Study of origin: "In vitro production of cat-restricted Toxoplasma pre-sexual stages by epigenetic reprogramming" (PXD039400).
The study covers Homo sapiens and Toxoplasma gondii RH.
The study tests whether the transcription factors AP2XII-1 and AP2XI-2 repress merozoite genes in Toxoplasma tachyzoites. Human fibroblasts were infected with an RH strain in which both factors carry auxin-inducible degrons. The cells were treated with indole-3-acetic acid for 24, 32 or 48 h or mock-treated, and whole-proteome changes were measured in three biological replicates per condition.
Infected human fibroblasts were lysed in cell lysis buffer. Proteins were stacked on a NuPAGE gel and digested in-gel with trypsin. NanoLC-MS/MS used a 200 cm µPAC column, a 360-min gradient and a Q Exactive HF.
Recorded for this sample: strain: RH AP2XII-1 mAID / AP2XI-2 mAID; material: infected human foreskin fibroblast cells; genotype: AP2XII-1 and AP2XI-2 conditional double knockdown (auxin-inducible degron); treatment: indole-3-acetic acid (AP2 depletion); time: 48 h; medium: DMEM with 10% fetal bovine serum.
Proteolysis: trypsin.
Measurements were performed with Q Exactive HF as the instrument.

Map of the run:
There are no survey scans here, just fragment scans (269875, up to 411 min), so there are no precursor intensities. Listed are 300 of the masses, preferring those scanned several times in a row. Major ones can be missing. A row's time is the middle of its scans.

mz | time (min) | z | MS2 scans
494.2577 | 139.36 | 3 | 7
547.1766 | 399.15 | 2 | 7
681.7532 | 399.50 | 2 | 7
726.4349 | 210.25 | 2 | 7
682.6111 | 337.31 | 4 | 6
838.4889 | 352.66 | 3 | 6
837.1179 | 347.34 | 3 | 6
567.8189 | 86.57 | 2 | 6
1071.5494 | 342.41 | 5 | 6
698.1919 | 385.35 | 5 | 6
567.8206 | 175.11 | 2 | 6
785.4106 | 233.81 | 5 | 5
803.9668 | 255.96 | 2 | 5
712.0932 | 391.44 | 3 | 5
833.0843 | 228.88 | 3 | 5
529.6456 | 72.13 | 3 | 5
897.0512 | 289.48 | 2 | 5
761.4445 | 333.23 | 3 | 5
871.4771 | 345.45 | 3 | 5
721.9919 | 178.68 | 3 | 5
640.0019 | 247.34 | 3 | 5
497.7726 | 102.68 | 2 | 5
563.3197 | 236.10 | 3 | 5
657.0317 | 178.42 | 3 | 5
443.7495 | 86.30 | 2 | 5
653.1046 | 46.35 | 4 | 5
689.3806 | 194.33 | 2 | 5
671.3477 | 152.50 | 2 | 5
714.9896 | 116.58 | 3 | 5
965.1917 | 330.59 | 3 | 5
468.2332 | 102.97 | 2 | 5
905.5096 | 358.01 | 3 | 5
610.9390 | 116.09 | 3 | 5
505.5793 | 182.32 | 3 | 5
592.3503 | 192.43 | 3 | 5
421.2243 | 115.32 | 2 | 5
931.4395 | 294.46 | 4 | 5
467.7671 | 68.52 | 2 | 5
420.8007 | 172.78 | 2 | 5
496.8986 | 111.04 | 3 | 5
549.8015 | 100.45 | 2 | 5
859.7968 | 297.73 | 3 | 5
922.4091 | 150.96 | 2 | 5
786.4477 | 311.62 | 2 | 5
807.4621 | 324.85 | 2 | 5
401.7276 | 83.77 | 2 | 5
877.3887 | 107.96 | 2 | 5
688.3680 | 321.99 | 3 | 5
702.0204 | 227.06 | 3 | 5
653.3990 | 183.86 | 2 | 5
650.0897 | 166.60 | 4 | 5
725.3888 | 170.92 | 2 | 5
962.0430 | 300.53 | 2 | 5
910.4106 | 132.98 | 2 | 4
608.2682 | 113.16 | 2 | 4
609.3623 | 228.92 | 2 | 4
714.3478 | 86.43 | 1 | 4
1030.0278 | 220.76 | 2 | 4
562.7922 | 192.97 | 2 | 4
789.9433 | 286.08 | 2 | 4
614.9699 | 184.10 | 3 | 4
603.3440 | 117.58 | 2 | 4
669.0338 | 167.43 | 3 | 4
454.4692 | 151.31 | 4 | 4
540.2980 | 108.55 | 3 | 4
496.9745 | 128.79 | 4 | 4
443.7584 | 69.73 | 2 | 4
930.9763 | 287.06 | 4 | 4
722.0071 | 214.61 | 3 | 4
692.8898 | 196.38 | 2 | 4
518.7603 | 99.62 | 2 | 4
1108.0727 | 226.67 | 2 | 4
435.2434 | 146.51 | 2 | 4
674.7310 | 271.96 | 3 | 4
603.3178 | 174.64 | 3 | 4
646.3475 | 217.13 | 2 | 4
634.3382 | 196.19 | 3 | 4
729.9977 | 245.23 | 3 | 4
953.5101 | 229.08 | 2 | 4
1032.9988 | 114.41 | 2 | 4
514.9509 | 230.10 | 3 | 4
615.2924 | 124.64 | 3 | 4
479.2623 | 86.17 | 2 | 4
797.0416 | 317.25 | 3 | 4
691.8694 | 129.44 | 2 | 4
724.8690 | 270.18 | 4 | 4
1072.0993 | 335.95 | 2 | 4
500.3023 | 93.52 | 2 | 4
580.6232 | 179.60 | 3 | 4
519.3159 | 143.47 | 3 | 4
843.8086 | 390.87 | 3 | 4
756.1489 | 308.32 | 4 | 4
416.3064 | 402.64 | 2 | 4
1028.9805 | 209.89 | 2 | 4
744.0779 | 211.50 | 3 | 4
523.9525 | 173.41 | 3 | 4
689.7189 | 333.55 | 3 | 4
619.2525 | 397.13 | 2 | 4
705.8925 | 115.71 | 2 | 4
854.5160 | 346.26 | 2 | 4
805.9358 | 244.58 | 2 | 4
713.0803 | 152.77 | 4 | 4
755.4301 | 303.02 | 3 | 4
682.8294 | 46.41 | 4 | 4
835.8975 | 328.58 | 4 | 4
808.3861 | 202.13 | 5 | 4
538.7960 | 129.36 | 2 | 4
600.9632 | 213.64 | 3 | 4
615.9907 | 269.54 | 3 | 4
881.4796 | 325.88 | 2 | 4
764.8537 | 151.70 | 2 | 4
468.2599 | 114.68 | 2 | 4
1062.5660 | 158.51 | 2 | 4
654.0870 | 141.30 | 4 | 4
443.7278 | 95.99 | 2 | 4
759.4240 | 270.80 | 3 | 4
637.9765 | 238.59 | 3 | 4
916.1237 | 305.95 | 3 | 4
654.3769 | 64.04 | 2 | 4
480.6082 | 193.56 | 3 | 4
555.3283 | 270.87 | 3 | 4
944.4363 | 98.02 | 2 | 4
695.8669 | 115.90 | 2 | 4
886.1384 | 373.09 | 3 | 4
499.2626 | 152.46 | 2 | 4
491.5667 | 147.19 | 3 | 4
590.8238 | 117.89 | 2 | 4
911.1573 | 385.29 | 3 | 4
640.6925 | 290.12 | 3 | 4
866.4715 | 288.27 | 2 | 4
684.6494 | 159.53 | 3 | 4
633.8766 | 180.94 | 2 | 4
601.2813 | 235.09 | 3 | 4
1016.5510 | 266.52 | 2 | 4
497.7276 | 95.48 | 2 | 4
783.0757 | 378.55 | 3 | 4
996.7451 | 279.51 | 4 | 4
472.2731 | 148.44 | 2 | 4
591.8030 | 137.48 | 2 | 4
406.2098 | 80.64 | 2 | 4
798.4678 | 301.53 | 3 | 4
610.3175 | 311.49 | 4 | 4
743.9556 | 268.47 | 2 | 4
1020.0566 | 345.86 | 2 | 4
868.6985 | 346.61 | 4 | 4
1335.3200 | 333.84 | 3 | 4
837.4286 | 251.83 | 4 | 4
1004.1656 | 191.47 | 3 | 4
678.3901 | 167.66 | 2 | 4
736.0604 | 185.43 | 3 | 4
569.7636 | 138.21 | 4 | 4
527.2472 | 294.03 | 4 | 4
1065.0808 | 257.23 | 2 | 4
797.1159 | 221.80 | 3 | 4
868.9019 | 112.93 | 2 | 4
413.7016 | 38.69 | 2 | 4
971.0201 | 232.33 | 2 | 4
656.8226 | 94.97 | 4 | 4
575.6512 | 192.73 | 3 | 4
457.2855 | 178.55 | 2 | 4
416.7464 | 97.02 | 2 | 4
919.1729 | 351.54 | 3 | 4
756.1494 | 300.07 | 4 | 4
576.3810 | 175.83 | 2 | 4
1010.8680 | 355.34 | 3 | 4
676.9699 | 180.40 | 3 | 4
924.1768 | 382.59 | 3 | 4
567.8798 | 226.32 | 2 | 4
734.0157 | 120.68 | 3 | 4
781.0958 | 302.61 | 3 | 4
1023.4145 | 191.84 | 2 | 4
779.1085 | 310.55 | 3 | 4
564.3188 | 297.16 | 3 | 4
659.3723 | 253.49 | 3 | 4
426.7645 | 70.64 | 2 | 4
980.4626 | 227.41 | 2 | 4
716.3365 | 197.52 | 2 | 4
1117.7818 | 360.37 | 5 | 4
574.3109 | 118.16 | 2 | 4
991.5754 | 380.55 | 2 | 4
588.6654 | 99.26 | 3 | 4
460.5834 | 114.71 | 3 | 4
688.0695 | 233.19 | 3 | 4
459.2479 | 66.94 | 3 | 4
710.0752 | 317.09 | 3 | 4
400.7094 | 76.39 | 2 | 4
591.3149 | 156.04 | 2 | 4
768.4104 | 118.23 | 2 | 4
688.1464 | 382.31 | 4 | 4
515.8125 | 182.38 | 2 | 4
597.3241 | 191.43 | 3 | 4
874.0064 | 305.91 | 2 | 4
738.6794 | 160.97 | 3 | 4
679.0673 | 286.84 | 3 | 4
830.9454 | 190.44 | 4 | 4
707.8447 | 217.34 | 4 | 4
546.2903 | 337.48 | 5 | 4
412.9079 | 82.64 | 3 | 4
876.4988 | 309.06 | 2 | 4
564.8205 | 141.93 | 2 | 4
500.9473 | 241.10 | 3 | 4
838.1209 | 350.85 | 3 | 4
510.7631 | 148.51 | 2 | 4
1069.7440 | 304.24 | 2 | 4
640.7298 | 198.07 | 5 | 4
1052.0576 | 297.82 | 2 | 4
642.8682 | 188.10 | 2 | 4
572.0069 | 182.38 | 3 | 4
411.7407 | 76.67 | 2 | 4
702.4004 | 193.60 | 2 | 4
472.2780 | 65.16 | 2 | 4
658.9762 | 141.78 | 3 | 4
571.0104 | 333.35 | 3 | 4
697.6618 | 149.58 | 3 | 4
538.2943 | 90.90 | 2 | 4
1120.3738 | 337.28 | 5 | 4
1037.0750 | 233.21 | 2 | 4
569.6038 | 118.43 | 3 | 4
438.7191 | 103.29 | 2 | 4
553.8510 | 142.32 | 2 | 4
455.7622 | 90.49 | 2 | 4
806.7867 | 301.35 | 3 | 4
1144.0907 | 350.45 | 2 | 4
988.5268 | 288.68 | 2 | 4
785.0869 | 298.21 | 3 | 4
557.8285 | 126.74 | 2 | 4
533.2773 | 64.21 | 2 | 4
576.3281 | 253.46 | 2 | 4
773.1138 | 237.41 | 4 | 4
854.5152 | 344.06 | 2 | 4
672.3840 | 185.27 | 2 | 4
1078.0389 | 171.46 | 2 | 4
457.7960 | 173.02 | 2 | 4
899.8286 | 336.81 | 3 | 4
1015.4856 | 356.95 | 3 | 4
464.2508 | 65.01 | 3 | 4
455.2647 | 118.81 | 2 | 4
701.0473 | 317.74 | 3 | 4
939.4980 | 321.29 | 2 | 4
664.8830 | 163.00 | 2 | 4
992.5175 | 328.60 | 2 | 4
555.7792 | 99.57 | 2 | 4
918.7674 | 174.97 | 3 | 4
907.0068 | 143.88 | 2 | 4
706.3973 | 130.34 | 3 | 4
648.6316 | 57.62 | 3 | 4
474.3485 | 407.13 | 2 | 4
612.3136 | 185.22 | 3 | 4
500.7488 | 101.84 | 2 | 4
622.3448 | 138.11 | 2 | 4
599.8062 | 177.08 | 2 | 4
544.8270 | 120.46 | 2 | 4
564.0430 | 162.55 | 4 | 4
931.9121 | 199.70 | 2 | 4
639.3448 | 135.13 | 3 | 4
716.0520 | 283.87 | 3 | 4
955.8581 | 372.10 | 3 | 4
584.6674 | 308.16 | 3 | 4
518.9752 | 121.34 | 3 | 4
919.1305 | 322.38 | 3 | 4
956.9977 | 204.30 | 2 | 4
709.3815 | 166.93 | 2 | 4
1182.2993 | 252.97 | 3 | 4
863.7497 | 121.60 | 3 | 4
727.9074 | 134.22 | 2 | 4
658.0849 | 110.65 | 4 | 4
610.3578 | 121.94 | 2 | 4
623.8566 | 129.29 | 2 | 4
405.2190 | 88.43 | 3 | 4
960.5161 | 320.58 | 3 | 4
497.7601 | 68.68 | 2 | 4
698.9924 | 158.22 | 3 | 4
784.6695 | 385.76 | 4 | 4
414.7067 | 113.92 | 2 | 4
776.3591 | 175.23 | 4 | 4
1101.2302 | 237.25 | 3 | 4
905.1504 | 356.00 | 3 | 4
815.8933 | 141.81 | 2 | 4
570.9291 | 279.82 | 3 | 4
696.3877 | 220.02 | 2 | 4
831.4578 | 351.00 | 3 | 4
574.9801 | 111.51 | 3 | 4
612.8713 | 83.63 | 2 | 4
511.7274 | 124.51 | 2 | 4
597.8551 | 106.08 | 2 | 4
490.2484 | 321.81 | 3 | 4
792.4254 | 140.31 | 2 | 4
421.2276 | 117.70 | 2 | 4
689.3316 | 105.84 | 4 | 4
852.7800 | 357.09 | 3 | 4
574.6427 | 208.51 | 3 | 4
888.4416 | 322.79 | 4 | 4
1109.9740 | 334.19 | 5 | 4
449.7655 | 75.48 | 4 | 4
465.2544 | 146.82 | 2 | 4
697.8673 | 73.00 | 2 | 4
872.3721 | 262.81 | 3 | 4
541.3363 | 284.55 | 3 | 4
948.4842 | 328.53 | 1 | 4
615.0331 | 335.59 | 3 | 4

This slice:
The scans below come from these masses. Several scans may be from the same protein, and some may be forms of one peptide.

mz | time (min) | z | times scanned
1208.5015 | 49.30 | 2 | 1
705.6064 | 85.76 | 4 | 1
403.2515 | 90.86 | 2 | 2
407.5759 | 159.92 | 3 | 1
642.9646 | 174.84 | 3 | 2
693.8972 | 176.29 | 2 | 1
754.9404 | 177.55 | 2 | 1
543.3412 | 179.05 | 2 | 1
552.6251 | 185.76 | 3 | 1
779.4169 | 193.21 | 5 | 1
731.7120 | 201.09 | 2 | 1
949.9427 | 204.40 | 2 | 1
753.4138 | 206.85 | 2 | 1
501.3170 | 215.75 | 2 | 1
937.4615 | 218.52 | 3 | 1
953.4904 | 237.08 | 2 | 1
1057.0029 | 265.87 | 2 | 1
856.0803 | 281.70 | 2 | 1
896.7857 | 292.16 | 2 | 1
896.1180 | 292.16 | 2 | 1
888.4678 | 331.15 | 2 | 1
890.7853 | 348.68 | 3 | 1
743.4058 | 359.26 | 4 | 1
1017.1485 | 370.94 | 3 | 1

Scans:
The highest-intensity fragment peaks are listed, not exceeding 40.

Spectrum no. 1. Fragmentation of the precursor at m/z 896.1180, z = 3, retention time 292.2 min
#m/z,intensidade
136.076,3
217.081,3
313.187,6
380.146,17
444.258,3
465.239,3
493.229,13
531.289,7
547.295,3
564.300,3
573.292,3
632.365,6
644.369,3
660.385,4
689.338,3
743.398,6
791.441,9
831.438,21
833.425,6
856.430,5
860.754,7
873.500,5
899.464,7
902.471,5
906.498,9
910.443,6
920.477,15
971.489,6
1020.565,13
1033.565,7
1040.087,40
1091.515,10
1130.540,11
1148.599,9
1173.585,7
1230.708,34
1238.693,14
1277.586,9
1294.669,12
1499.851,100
Fragment ions:
- y4, 444.258
- y5, 531.289
- b6, 547.295
- y6, 644.369
- b7, 660.385
- y7, 791.441
- y8-H2O, 902.471
- y8, 920.477
- y9, 1033.565
- y11, 1294.669
Hits:
- HPGALAIM[+15.9949]DDAGNLFNLEFLSPATR: 0.90
Further peaks fit a co-eluting peptide: SEYLLPVAPSKPTAPIFLQGLSDLK, 3+, precursor 895.50. Ions: b2 217.081, b3 380.146, b4 493.229, y8 873.500, y9 1020.565, y11 1230.708, y14 1499.851

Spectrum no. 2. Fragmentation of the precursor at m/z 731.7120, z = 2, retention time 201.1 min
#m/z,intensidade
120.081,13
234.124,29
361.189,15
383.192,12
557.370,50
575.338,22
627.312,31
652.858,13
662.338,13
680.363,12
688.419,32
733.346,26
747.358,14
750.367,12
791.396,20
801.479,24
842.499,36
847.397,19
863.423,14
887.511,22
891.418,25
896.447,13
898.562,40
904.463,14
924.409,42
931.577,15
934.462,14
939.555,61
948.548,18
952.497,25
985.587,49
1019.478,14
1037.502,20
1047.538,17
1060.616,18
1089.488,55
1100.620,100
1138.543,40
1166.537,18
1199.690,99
Fragment ions: none made
Hits: not identified
Part of the spectrum fits: NFVDSPIIVDITK, 2+, precursor 730.91. Ions: b3 361.189, y5 575.338, y6 688.419, y8 898.562, y9 985.587, y10 1100.620, y11 1199.690

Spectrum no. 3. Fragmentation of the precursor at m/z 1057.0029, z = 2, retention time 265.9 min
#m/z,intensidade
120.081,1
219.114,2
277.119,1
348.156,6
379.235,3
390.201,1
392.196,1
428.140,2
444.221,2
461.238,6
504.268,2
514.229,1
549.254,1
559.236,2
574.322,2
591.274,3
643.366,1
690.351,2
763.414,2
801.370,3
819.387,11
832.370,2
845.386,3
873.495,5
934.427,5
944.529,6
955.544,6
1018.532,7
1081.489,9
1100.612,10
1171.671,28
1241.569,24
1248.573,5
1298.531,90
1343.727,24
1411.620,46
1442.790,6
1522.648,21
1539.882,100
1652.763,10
Fragment ions:
- immonium F, 120.081
- b2, 219.114
- int. FE, 277.119
- b3, 348.156
- int. FEL, 390.201
- y4-H2O, 444.221
- b4, 461.238
- b5, 574.322
- y5, 591.274
- y6, 690.351
- y7-H2O, 801.370
- y7, 819.387
- y8, 934.427
- y9, 1081.489
- y11, 1298.531
- y12, 1411.620
- y13-NH3, 1522.648
- y14, 1652.763
Hits:
- AFELLQLGC[+57.0215]FDEVEEASR: 0.99

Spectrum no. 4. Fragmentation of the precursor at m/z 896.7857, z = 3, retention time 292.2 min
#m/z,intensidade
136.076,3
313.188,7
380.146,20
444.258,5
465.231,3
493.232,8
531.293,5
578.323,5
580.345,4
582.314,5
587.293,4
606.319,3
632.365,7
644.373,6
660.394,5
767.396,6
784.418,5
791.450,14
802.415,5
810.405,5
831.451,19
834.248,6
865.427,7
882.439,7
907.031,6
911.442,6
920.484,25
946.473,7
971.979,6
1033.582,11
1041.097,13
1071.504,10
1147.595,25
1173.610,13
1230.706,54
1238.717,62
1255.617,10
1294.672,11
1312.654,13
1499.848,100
Fragment ions:
- int. GALA, 313.188
- y4, 444.258
- y5, 531.293
- y6, 644.373
- b7, 660.394
- y7, 791.450
- y8, 920.484
- y9, 1033.582
- y10, 1147.595
- y11, 1294.672
Hits:
- HPGALAIM[+15.9949]DDAGNLFNLEFLSPATR via the M+2 peak: 0.85

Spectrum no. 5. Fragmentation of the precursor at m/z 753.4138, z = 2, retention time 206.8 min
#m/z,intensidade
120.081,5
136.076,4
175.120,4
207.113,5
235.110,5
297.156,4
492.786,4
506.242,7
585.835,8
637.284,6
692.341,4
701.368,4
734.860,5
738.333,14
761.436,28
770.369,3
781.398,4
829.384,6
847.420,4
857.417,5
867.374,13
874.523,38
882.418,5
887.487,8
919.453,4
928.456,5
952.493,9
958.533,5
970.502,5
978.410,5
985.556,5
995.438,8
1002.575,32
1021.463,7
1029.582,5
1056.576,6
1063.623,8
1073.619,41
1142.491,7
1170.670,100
Fragment ions:
- immonium F, 120.081
- y1, 175.120
- a2, 207.113
- b2, 235.110
- int. PAQ, 297.156
- y8-H2O^2, 492.786
- y10^2, 585.835
- y6, 761.436
- y7, 874.523
- y8-NH3, 985.556
- y8, 1002.575
- y9, 1073.619
- y10, 1170.670
Hits:
- SFTPAQIC[+57.0215]TLVLR: 0.99

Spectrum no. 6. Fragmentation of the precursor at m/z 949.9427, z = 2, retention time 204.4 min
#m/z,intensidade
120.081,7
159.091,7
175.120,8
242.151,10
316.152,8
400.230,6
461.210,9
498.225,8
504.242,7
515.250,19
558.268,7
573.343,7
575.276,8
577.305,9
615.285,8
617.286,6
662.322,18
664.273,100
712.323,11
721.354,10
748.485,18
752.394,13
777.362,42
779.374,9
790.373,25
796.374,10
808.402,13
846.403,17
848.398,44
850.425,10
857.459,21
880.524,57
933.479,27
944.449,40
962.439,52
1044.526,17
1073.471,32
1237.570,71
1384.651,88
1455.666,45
Fragment ions:
- immonium F, 120.081
- int. LQ, 242.151
- b3, 316.152
- b5-NH3, 498.225
- y4, 504.242
- b5, 515.250
- b6, 662.322
- y5, 664.273
- y6, 777.362
- y7, 848.398
- y8, 962.439
- y9-NH3, 1073.471
- y10, 1237.570
- y11, 1384.651
- y12, 1455.666
Hits:
- SDLQAFFQNAIC[+57.0215]QDNK: 0.99

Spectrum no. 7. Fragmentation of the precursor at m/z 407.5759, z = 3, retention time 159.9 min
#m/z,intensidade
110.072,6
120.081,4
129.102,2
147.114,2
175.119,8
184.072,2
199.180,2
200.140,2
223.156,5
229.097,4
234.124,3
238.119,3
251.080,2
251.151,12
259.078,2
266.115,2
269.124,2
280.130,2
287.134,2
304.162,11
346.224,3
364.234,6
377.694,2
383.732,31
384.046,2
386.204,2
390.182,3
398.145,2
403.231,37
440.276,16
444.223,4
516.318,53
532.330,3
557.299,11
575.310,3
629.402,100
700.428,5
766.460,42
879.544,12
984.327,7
Fragment ions:
- immonium H, 110.072
- y1, 175.119
- int. LH-CO, 223.156
- b2, 229.097
- int. LH, 251.151
- y2-NH3, 287.134
- y2, 304.162
- int. LLH, 364.234
- y6^2, 383.732
- y3-NH3, 386.204
- y3, 403.231
- y7^2, 440.276
- y4, 516.318
- y5, 629.402
- y6, 766.460
- y7, 879.544
Hits:
- NNLLHLLVER: 0.99

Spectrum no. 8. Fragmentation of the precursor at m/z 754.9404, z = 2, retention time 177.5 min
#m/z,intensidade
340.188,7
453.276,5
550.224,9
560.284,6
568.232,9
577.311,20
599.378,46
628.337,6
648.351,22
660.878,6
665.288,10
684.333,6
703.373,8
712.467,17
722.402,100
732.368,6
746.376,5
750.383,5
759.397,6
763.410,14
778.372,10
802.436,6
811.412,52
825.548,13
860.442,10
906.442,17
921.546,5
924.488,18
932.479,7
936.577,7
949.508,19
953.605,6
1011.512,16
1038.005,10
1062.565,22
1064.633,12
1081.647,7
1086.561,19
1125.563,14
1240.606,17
Fragment ions:
- y5, 599.378
- y11-H2O^2, 660.878
- b6, 684.333
- y6, 712.467
- y7, 825.548
- y8-NH3, 936.577
- y8, 953.605
- y9-NH3, 1064.633
Hits:
- AVQEQQILPELLK: 0.90

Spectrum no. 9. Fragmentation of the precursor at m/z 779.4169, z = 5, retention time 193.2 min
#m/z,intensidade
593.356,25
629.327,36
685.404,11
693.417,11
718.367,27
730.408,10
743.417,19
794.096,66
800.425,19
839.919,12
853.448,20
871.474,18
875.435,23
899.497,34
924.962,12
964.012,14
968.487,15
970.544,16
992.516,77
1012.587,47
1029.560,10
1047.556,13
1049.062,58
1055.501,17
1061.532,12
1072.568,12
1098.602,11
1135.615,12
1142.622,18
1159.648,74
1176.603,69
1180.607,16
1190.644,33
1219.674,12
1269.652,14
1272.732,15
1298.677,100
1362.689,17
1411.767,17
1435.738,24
Fragment ions:
- y5, 593.356
- y6, 730.408
- y21^3, 794.096
- y16^2, 964.012
- b11-H2O, 968.487
- y17^2, 992.516
- y18^2, 1049.062
- b12-H2O, 1055.501
- y19^2, 1098.602
- y21^2, 1190.644
- y10, 1219.674
Hits:
- AAVDSLSTPSGSLVVGAPSVIGSQQHQVFTQLHPALHR via the M+1 peak: 0.60

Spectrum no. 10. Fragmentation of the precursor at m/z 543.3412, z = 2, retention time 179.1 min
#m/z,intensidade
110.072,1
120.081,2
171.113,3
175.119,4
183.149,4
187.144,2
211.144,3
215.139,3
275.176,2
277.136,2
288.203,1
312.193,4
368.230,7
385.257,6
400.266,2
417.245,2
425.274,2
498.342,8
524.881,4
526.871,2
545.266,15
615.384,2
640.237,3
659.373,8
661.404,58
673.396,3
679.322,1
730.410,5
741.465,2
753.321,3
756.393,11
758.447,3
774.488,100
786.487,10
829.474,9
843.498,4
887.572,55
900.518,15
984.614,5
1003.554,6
Fragment ions:
- a2, 171.113
- y1, 175.119
- int. PI-CO, 183.149
- int. PI, 211.144
- y2, 288.203
- b3, 312.193
- y3-NH3, 368.230
- y3, 385.257
- b4, 425.274
- y4, 498.342
- y5, 661.404
- y6, 774.488
- y7, 887.572
Hits:
- TPILYIPLR: 0.99
Further peaks fit a co-eluting peptide: ALAAVLEELR, 2+, precursor 542.82. Ions: y3 417.245, y5 659.373, y7 829.474, y8 900.518

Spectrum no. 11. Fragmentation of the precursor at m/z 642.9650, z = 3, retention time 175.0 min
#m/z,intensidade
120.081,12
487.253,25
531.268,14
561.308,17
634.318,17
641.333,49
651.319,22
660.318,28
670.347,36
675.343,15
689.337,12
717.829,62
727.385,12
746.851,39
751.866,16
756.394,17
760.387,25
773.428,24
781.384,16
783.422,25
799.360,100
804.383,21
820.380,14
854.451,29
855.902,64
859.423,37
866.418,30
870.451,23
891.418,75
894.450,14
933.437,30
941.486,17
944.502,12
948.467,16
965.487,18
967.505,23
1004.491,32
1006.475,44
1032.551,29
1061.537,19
Fragment ions:
- immonium F, 120.081
- y4, 487.253
- y5, 634.318
- y11^2, 689.337
- y12^2, 746.851
- y6, 781.384
- y13^2, 820.380
Hits:
- GETFDMNTHLFFPQDK: 0.90

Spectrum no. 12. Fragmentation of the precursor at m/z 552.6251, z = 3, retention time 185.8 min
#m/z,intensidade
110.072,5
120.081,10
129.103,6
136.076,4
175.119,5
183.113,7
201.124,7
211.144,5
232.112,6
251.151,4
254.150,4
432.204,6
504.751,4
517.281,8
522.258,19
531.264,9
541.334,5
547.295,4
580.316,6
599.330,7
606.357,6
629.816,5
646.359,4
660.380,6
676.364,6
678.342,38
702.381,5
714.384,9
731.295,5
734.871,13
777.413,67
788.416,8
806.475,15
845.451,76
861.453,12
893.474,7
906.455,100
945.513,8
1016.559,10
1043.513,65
Fragment ions:
- immonium H, 110.072
- immonium F, 120.081
- y1, 175.119
- a2, 201.124
- int. LH, 251.151
- y3, 432.204
- y8^2, 522.258
- y4, 531.264
- y5, 678.342
- y12^2, 714.384
- y6, 777.413
- b8-H2O, 861.453
- y7, 906.455
- y8, 1043.513
Hits:
- EVASILHEVFVC[+57.0215]PR: 0.99

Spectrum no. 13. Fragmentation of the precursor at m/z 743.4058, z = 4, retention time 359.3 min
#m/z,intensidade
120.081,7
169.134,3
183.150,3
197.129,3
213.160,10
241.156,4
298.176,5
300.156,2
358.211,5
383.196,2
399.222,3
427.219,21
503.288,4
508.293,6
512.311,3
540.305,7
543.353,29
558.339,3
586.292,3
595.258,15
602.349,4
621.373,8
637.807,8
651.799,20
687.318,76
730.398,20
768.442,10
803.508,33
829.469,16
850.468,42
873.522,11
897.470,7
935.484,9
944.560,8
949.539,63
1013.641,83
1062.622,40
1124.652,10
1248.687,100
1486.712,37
Fragment ions:
- immonium F, 120.081
- int. PV-CO, 169.134
- int. PV, 197.129
- int. LV, 213.160
- int. LPS, 298.176
- int. DLA, 300.156
- int. PIF, 358.211
- y5, 543.353
- b11^2, 595.258
- b12^2, 651.799
- b13^2, 687.318
- y7, 803.508
- y9, 1013.641
- b14, 1486.712
Hits:
- SDC[+57.0215]PGHLGHIDLALPVFQPIFLPSLVK: 0.90

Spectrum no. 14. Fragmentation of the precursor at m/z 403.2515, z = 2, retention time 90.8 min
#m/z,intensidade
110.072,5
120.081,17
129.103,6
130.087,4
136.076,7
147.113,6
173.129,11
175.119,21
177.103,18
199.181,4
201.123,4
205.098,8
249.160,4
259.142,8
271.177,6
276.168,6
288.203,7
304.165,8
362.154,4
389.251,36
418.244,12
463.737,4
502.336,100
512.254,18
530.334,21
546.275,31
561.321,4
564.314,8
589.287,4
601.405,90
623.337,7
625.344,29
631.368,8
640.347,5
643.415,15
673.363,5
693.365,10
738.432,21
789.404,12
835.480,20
Fragment ions:
- immonium F, 120.081
- y1, 175.119
- a2, 177.103
- b2, 205.098
- y2-NH3, 259.142
- y2, 276.168
- b3, 304.165
- y3, 389.251
- y4, 502.336
- b5, 530.334
- y5, 601.405
Hits:
- GFVLITR: 0.99

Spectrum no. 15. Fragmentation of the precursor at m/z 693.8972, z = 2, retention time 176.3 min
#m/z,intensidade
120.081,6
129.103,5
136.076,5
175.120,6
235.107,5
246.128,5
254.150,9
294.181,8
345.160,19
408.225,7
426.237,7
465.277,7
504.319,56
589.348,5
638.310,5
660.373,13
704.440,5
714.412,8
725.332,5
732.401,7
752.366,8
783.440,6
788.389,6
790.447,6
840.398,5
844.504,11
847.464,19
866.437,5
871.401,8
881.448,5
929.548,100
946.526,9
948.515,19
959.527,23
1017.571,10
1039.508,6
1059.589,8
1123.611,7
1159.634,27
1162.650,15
Fragment ions:
- immonium F, 120.081
- y1-H2O, 129.103
- y2, 294.181
- b3, 345.160
- int. PQTV, 426.237
- y8^2, 465.277
- y4, 504.319
- y6, 704.440
- y8, 929.548
Hits:
- IAC[+57.0215]LPQTVPLFK: 0.90

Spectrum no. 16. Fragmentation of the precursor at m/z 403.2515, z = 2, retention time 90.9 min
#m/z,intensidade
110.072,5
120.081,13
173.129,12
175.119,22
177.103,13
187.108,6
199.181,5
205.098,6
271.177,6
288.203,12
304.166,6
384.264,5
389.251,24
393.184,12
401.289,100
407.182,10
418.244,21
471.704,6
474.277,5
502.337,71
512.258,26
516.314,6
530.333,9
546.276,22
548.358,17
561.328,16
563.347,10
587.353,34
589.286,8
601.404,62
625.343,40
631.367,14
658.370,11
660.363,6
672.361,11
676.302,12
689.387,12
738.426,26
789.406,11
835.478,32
The same precursor as scan 14 and at about the same time. Recurring here: scan 14's b2, b3, b5, y1, y3, y4 and y5.
Fragment ions:
- immonium F, 120.081
- y1, 175.119
- a2, 177.103
- b2, 205.098
- b3, 304.166
- y3, 389.251
- y4, 502.337
- b5, 530.333
- y5, 601.404
Hits:
- GFVLITR: 0.99

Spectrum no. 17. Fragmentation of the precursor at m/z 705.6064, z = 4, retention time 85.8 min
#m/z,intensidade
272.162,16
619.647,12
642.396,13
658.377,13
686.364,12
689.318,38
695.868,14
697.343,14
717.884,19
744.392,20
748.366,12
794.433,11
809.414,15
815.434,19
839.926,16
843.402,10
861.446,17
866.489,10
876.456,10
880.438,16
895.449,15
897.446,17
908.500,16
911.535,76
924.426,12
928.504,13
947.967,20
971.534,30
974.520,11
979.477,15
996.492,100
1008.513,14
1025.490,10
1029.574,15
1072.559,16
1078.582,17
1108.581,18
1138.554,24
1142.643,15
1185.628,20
Fragment ions:
- int. LTG, 272.162
- y13^2, 717.884
- y15^2, 839.926
- y16^2, 897.446
- y17^2, 947.967
- y18^2, 996.492
- b11-NH3, 1008.513
Hits:
- QGAQGLGSKPTDEDALNRYEGVNLTGK via the M+1 peak: 0.55

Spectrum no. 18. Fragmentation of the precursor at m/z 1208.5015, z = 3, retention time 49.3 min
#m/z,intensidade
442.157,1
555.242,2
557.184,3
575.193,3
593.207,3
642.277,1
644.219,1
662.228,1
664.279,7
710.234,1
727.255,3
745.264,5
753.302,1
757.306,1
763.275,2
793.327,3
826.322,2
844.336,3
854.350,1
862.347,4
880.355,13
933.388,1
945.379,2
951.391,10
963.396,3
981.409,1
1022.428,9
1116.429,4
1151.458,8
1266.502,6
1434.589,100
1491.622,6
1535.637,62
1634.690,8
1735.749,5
Fragment ions: none made
Hits: unidentified

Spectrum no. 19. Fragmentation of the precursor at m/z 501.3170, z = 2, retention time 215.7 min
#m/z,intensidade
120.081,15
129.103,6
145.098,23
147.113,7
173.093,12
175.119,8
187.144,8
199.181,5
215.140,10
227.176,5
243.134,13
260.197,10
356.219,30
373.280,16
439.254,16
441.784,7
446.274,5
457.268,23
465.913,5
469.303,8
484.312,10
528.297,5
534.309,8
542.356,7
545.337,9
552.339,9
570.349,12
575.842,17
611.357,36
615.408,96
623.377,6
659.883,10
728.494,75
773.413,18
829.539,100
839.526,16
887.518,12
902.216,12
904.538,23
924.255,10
Fragment ions:
- y1-H2O, 129.103
- a2, 145.098
- y1, 147.113
- b2, 173.093
- int. TL-CO, 187.144
- int. LL-CO, 199.181
- int. TL, 215.140
- int. LL, 227.176
- int. LE, 243.134
- y2, 260.197
- int. LLE, 356.219
- y3, 373.280
- y8-H2O^2, 441.784
- int. TLLE, 457.268
- int. LLEL, 469.303
- y4-H2O, 484.312
- y5, 615.408
- y6, 728.494
- y7, 829.539
Hits:
- TATLLELLK: 0.99

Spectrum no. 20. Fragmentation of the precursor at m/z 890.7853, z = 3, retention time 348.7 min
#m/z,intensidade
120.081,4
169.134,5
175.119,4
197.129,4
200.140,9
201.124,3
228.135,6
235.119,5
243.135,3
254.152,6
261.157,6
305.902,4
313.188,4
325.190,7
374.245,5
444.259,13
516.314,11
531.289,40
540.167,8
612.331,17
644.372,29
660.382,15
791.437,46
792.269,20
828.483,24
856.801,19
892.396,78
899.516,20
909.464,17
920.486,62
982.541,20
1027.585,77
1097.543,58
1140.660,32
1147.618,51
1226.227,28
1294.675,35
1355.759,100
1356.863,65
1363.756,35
Compared with scan 1, the neutral mass is about 16.00 Da lighter. Shared peaks include scan 1's b7, y4, y5, y6, y8 and y11.
Fragment ions:
- immonium F, 120.081
- y1, 175.119
- b2, 235.119
- int. GALA, 313.188
- y4, 444.259
- y5, 531.289
- y6, 644.372
- b7, 660.382
- b8, 791.437
- y8, 920.486
- y10, 1147.618
- y11, 1294.675
Hits:
- HPGALAIMDDAGNLFNLEFLSPATR: 0.90
Further peaks fit a co-eluting peptide: NLPVGSALQAALQAALGGK, 2+, precursor 890.01. Ions: b2 228.135, y3 261.157, b3 325.190, y6 516.314, y11 1027.585, y15 1355.759

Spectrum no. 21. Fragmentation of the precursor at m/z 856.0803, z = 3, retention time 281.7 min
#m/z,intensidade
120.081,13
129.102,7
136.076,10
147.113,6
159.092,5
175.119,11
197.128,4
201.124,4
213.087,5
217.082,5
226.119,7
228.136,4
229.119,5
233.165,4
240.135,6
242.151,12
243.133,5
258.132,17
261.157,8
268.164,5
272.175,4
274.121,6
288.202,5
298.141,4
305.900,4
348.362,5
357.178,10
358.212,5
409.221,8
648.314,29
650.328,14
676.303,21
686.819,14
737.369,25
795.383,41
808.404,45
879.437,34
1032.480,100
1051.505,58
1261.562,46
Fragment ions:
- immonium F, 120.081
- y1-H2O, 129.102
- y1, 147.113
- int. SL, 201.124
- int. PD, 213.087
- int. ES, 217.082
- int. AVG, 228.136
- int. GAL, 242.151
- int. LE, 243.133
- y3, 261.157
- int. LEN, 357.178
- y7, 648.314
- b7, 676.303
- y8, 795.383
- b10, 1032.480
- y21-H2O^2, 1051.505
Hits:
- HPDPTGALENPESLAELFGC[+57.0215]AVGGK: 0.90

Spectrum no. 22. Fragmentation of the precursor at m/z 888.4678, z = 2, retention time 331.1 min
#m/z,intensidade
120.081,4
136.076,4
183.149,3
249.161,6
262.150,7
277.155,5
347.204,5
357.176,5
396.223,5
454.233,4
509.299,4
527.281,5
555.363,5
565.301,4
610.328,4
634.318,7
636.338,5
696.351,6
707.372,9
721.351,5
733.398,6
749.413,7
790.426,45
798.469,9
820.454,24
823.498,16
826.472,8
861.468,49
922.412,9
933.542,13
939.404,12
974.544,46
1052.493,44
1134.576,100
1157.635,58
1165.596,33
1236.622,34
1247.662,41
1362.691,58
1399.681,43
Fragment ions:
- y3, 347.204
- int. IQD, 357.176
- b5, 527.281
- y5-H2O, 555.363
- y6, 733.398
- y7, 790.426
- y8, 861.468
- y9, 974.544
- y10, 1134.576
- y11, 1247.662
- y12, 1362.691
Hits:
- GLIQDLC[+57.0215]LAGC[+57.0215]LLTAR via the M+2 peak: 0.80
- GLIQ[+0.9840]DLC[+57.0215]LAGC[+57.0215]LLTAR via the M+1 peak: 0.05

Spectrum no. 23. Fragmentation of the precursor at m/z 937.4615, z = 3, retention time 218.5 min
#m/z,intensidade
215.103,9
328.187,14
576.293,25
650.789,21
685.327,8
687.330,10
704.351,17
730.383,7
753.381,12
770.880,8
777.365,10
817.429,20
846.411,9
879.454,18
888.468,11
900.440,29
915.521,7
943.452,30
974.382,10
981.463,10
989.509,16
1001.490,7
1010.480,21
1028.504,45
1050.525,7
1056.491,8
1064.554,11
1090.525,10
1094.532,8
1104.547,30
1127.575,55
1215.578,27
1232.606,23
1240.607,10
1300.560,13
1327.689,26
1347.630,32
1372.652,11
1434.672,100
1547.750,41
Fragment ions: none made
Hits: unassigned
Part of the spectrum fits: DVILSDQDTALQGWWK, 2+, precursor 937.97. Ions: b2 215.103, b3 328.187, y4 576.293, y5 704.351, y7 888.468, y9 1104.547, y10 1232.606, y11 1347.630, y12 1434.672, y13 1547.750

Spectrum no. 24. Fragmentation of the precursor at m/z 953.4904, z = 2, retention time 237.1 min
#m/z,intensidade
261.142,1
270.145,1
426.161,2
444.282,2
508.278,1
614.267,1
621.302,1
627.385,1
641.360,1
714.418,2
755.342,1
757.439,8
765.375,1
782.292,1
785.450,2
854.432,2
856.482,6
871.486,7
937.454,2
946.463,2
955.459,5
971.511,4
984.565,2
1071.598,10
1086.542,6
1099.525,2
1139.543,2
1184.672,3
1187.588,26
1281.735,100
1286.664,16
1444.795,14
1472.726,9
Fragment ions:
- y6, 757.439
- y7, 871.486
- y8, 984.565
- y9, 1071.598
- y10, 1184.672
- y11, 1281.735
- y12, 1444.795
Hits:
- SSESAYPLSLNPWVLSR: 0.90

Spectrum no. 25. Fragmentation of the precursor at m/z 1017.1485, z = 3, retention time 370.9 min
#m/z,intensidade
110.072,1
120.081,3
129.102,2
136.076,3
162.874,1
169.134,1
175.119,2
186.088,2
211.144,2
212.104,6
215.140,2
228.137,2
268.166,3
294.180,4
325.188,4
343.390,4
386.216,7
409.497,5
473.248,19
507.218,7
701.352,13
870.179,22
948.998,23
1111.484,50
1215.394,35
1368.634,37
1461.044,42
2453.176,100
Fragment ions:
- immonium H, 110.072
- immonium F, 120.081
- immonium Y, 136.076
- y1, 175.119
- int. GPG, 212.104
- y4, 386.216
- y5, 473.248
- y7, 701.352
- y10, 1111.484
- y13, 1368.634
Hits:
- DTFLDIHSFQ[+0.9840]TLVYSGLSC[+57.0215]YLDSGPGR: 0.35
- DTFLDIHSFQTLVYSGLSC[+57.0215]YLDSGPGR via the M+1 peak: 0.25

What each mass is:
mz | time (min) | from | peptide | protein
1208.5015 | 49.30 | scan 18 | unlabelled | -
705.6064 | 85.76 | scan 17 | QGAQGLGSKPTDEDALNRYEGVNLTGK via the M+1 peak (uncertain) | DNA-directed RNA polymerase subunit (V4YU85), if the peptide is right
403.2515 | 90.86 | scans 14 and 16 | GFVLITR | DNA-directed RNA polymerase subunit (V4YU85)
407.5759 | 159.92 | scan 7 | NNLLHLLVER | DNA-directed RNA polymerase subunit (V4YU85)
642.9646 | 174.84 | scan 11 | GETFDMNTHLFFPQDK | DNA-directed RNA polymerase subunit (V4YU85)
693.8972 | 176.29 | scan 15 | IAC[+57.0215]LPQTVPLFK | SCY kinase (Incomplete catalytic triad) (V5B1L0)
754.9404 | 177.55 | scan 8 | AVQEQQILPELLK | SCY kinase (Incomplete catalytic triad) (V5B1L0)
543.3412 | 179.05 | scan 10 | TPILYIPLR | DNA-directed RNA polymerase subunit (V4YU85)
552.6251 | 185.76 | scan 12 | EVASILHEVFVC[+57.0215]PR | DNA-directed RNA polymerase subunit (V4YU85)
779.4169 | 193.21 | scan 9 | AAVDSLSTPSGSLVVGAPSVIGSQQHQVFTQLHPALHR via the M+1 peak (uncertain) | DNA-directed RNA polymerase subunit (V4YU85), if the peptide is right
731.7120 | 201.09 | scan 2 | unlabelled | -
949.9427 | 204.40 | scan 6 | SDLQAFFQNAIC[+57.0215]QDNK | DNA-directed RNA polymerase subunit (V4YU85)
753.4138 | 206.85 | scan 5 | SFTPAQIC[+57.0215]TLVLR | DNA-directed RNA polymerase subunit (V4YU85)
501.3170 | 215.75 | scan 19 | TATLLELLK | DNA-directed RNA polymerase subunit (V4YU85)
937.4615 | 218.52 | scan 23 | unlabelled | -
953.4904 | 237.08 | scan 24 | SSESAYPLSLNPWVLSR | DNA-directed RNA polymerase subunit (V4YU85)
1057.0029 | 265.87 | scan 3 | AFELLQLGC[+57.0215]FDEVEEASR | DNA-directed RNA polymerase subunit (V4YU85)
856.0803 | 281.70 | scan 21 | HPDPTGALENPESLAELFGC[+57.0215]AVGGK | DNA-directed RNA polymerase subunit (V4YU85)
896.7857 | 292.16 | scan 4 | HPGALAIM[+15.9949]DDAGNLFNLEFLSPATR via the M+2 peak | DNA-directed RNA polymerase subunit (V4YU85)
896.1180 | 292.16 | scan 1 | HPGALAIM[+15.9949]DDAGNLFNLEFLSPATR | DNA-directed RNA polymerase subunit (V4YU85)
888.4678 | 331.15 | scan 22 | GLIQDLC[+57.0215]LAGC[+57.0215]LLTAR via the M+2 peak (uncertain) | DNA-directed RNA polymerase subunit (V4YU85)
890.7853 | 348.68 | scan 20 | HPGALAIMDDAGNLFNLEFLSPATR | DNA-directed RNA polymerase subunit (V4YU85)
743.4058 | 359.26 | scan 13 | SDC[+57.0215]PGHLGHIDLALPVFQPIFLPSLVK | DNA-directed RNA polymerase subunit (V4YU85)
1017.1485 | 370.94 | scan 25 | DTFLDIHSFQ[+0.9840]TLVYSGLSC[+57.0215]YLDSGPGR (only a guess) | DNA-directed RNA polymerase subunit (V4YU85), if the peptide is right

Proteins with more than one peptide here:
- Scans 1, 3, 4, 5, 6, 7, 10, 11, 12, 13, 14, 16, 19, 20, 21, 22 and 24: 14 peptides of DNA-directed RNA polymerase subunit (BN1205_104680, V4YU85, Toxoplasma gondii). These scans cover residues 89-115, 140-157, 475-483, 497-521, 688-712, 793-802, 928-943, 1387-1403, 1987-1995, 2107-2119, 2150-2165, 2380-2395 and 2426-2446 of its 2768 residues. Scans 9, 17 and 25 may belong here too.
- Scans 8 and 15: 2 peptides of SCY kinase (Incomplete catalytic triad) (BN1205_011100, V5B1L0, Toxoplasma gondii). These scans cover residues 413-425 and 585-596 of its 1021 residues.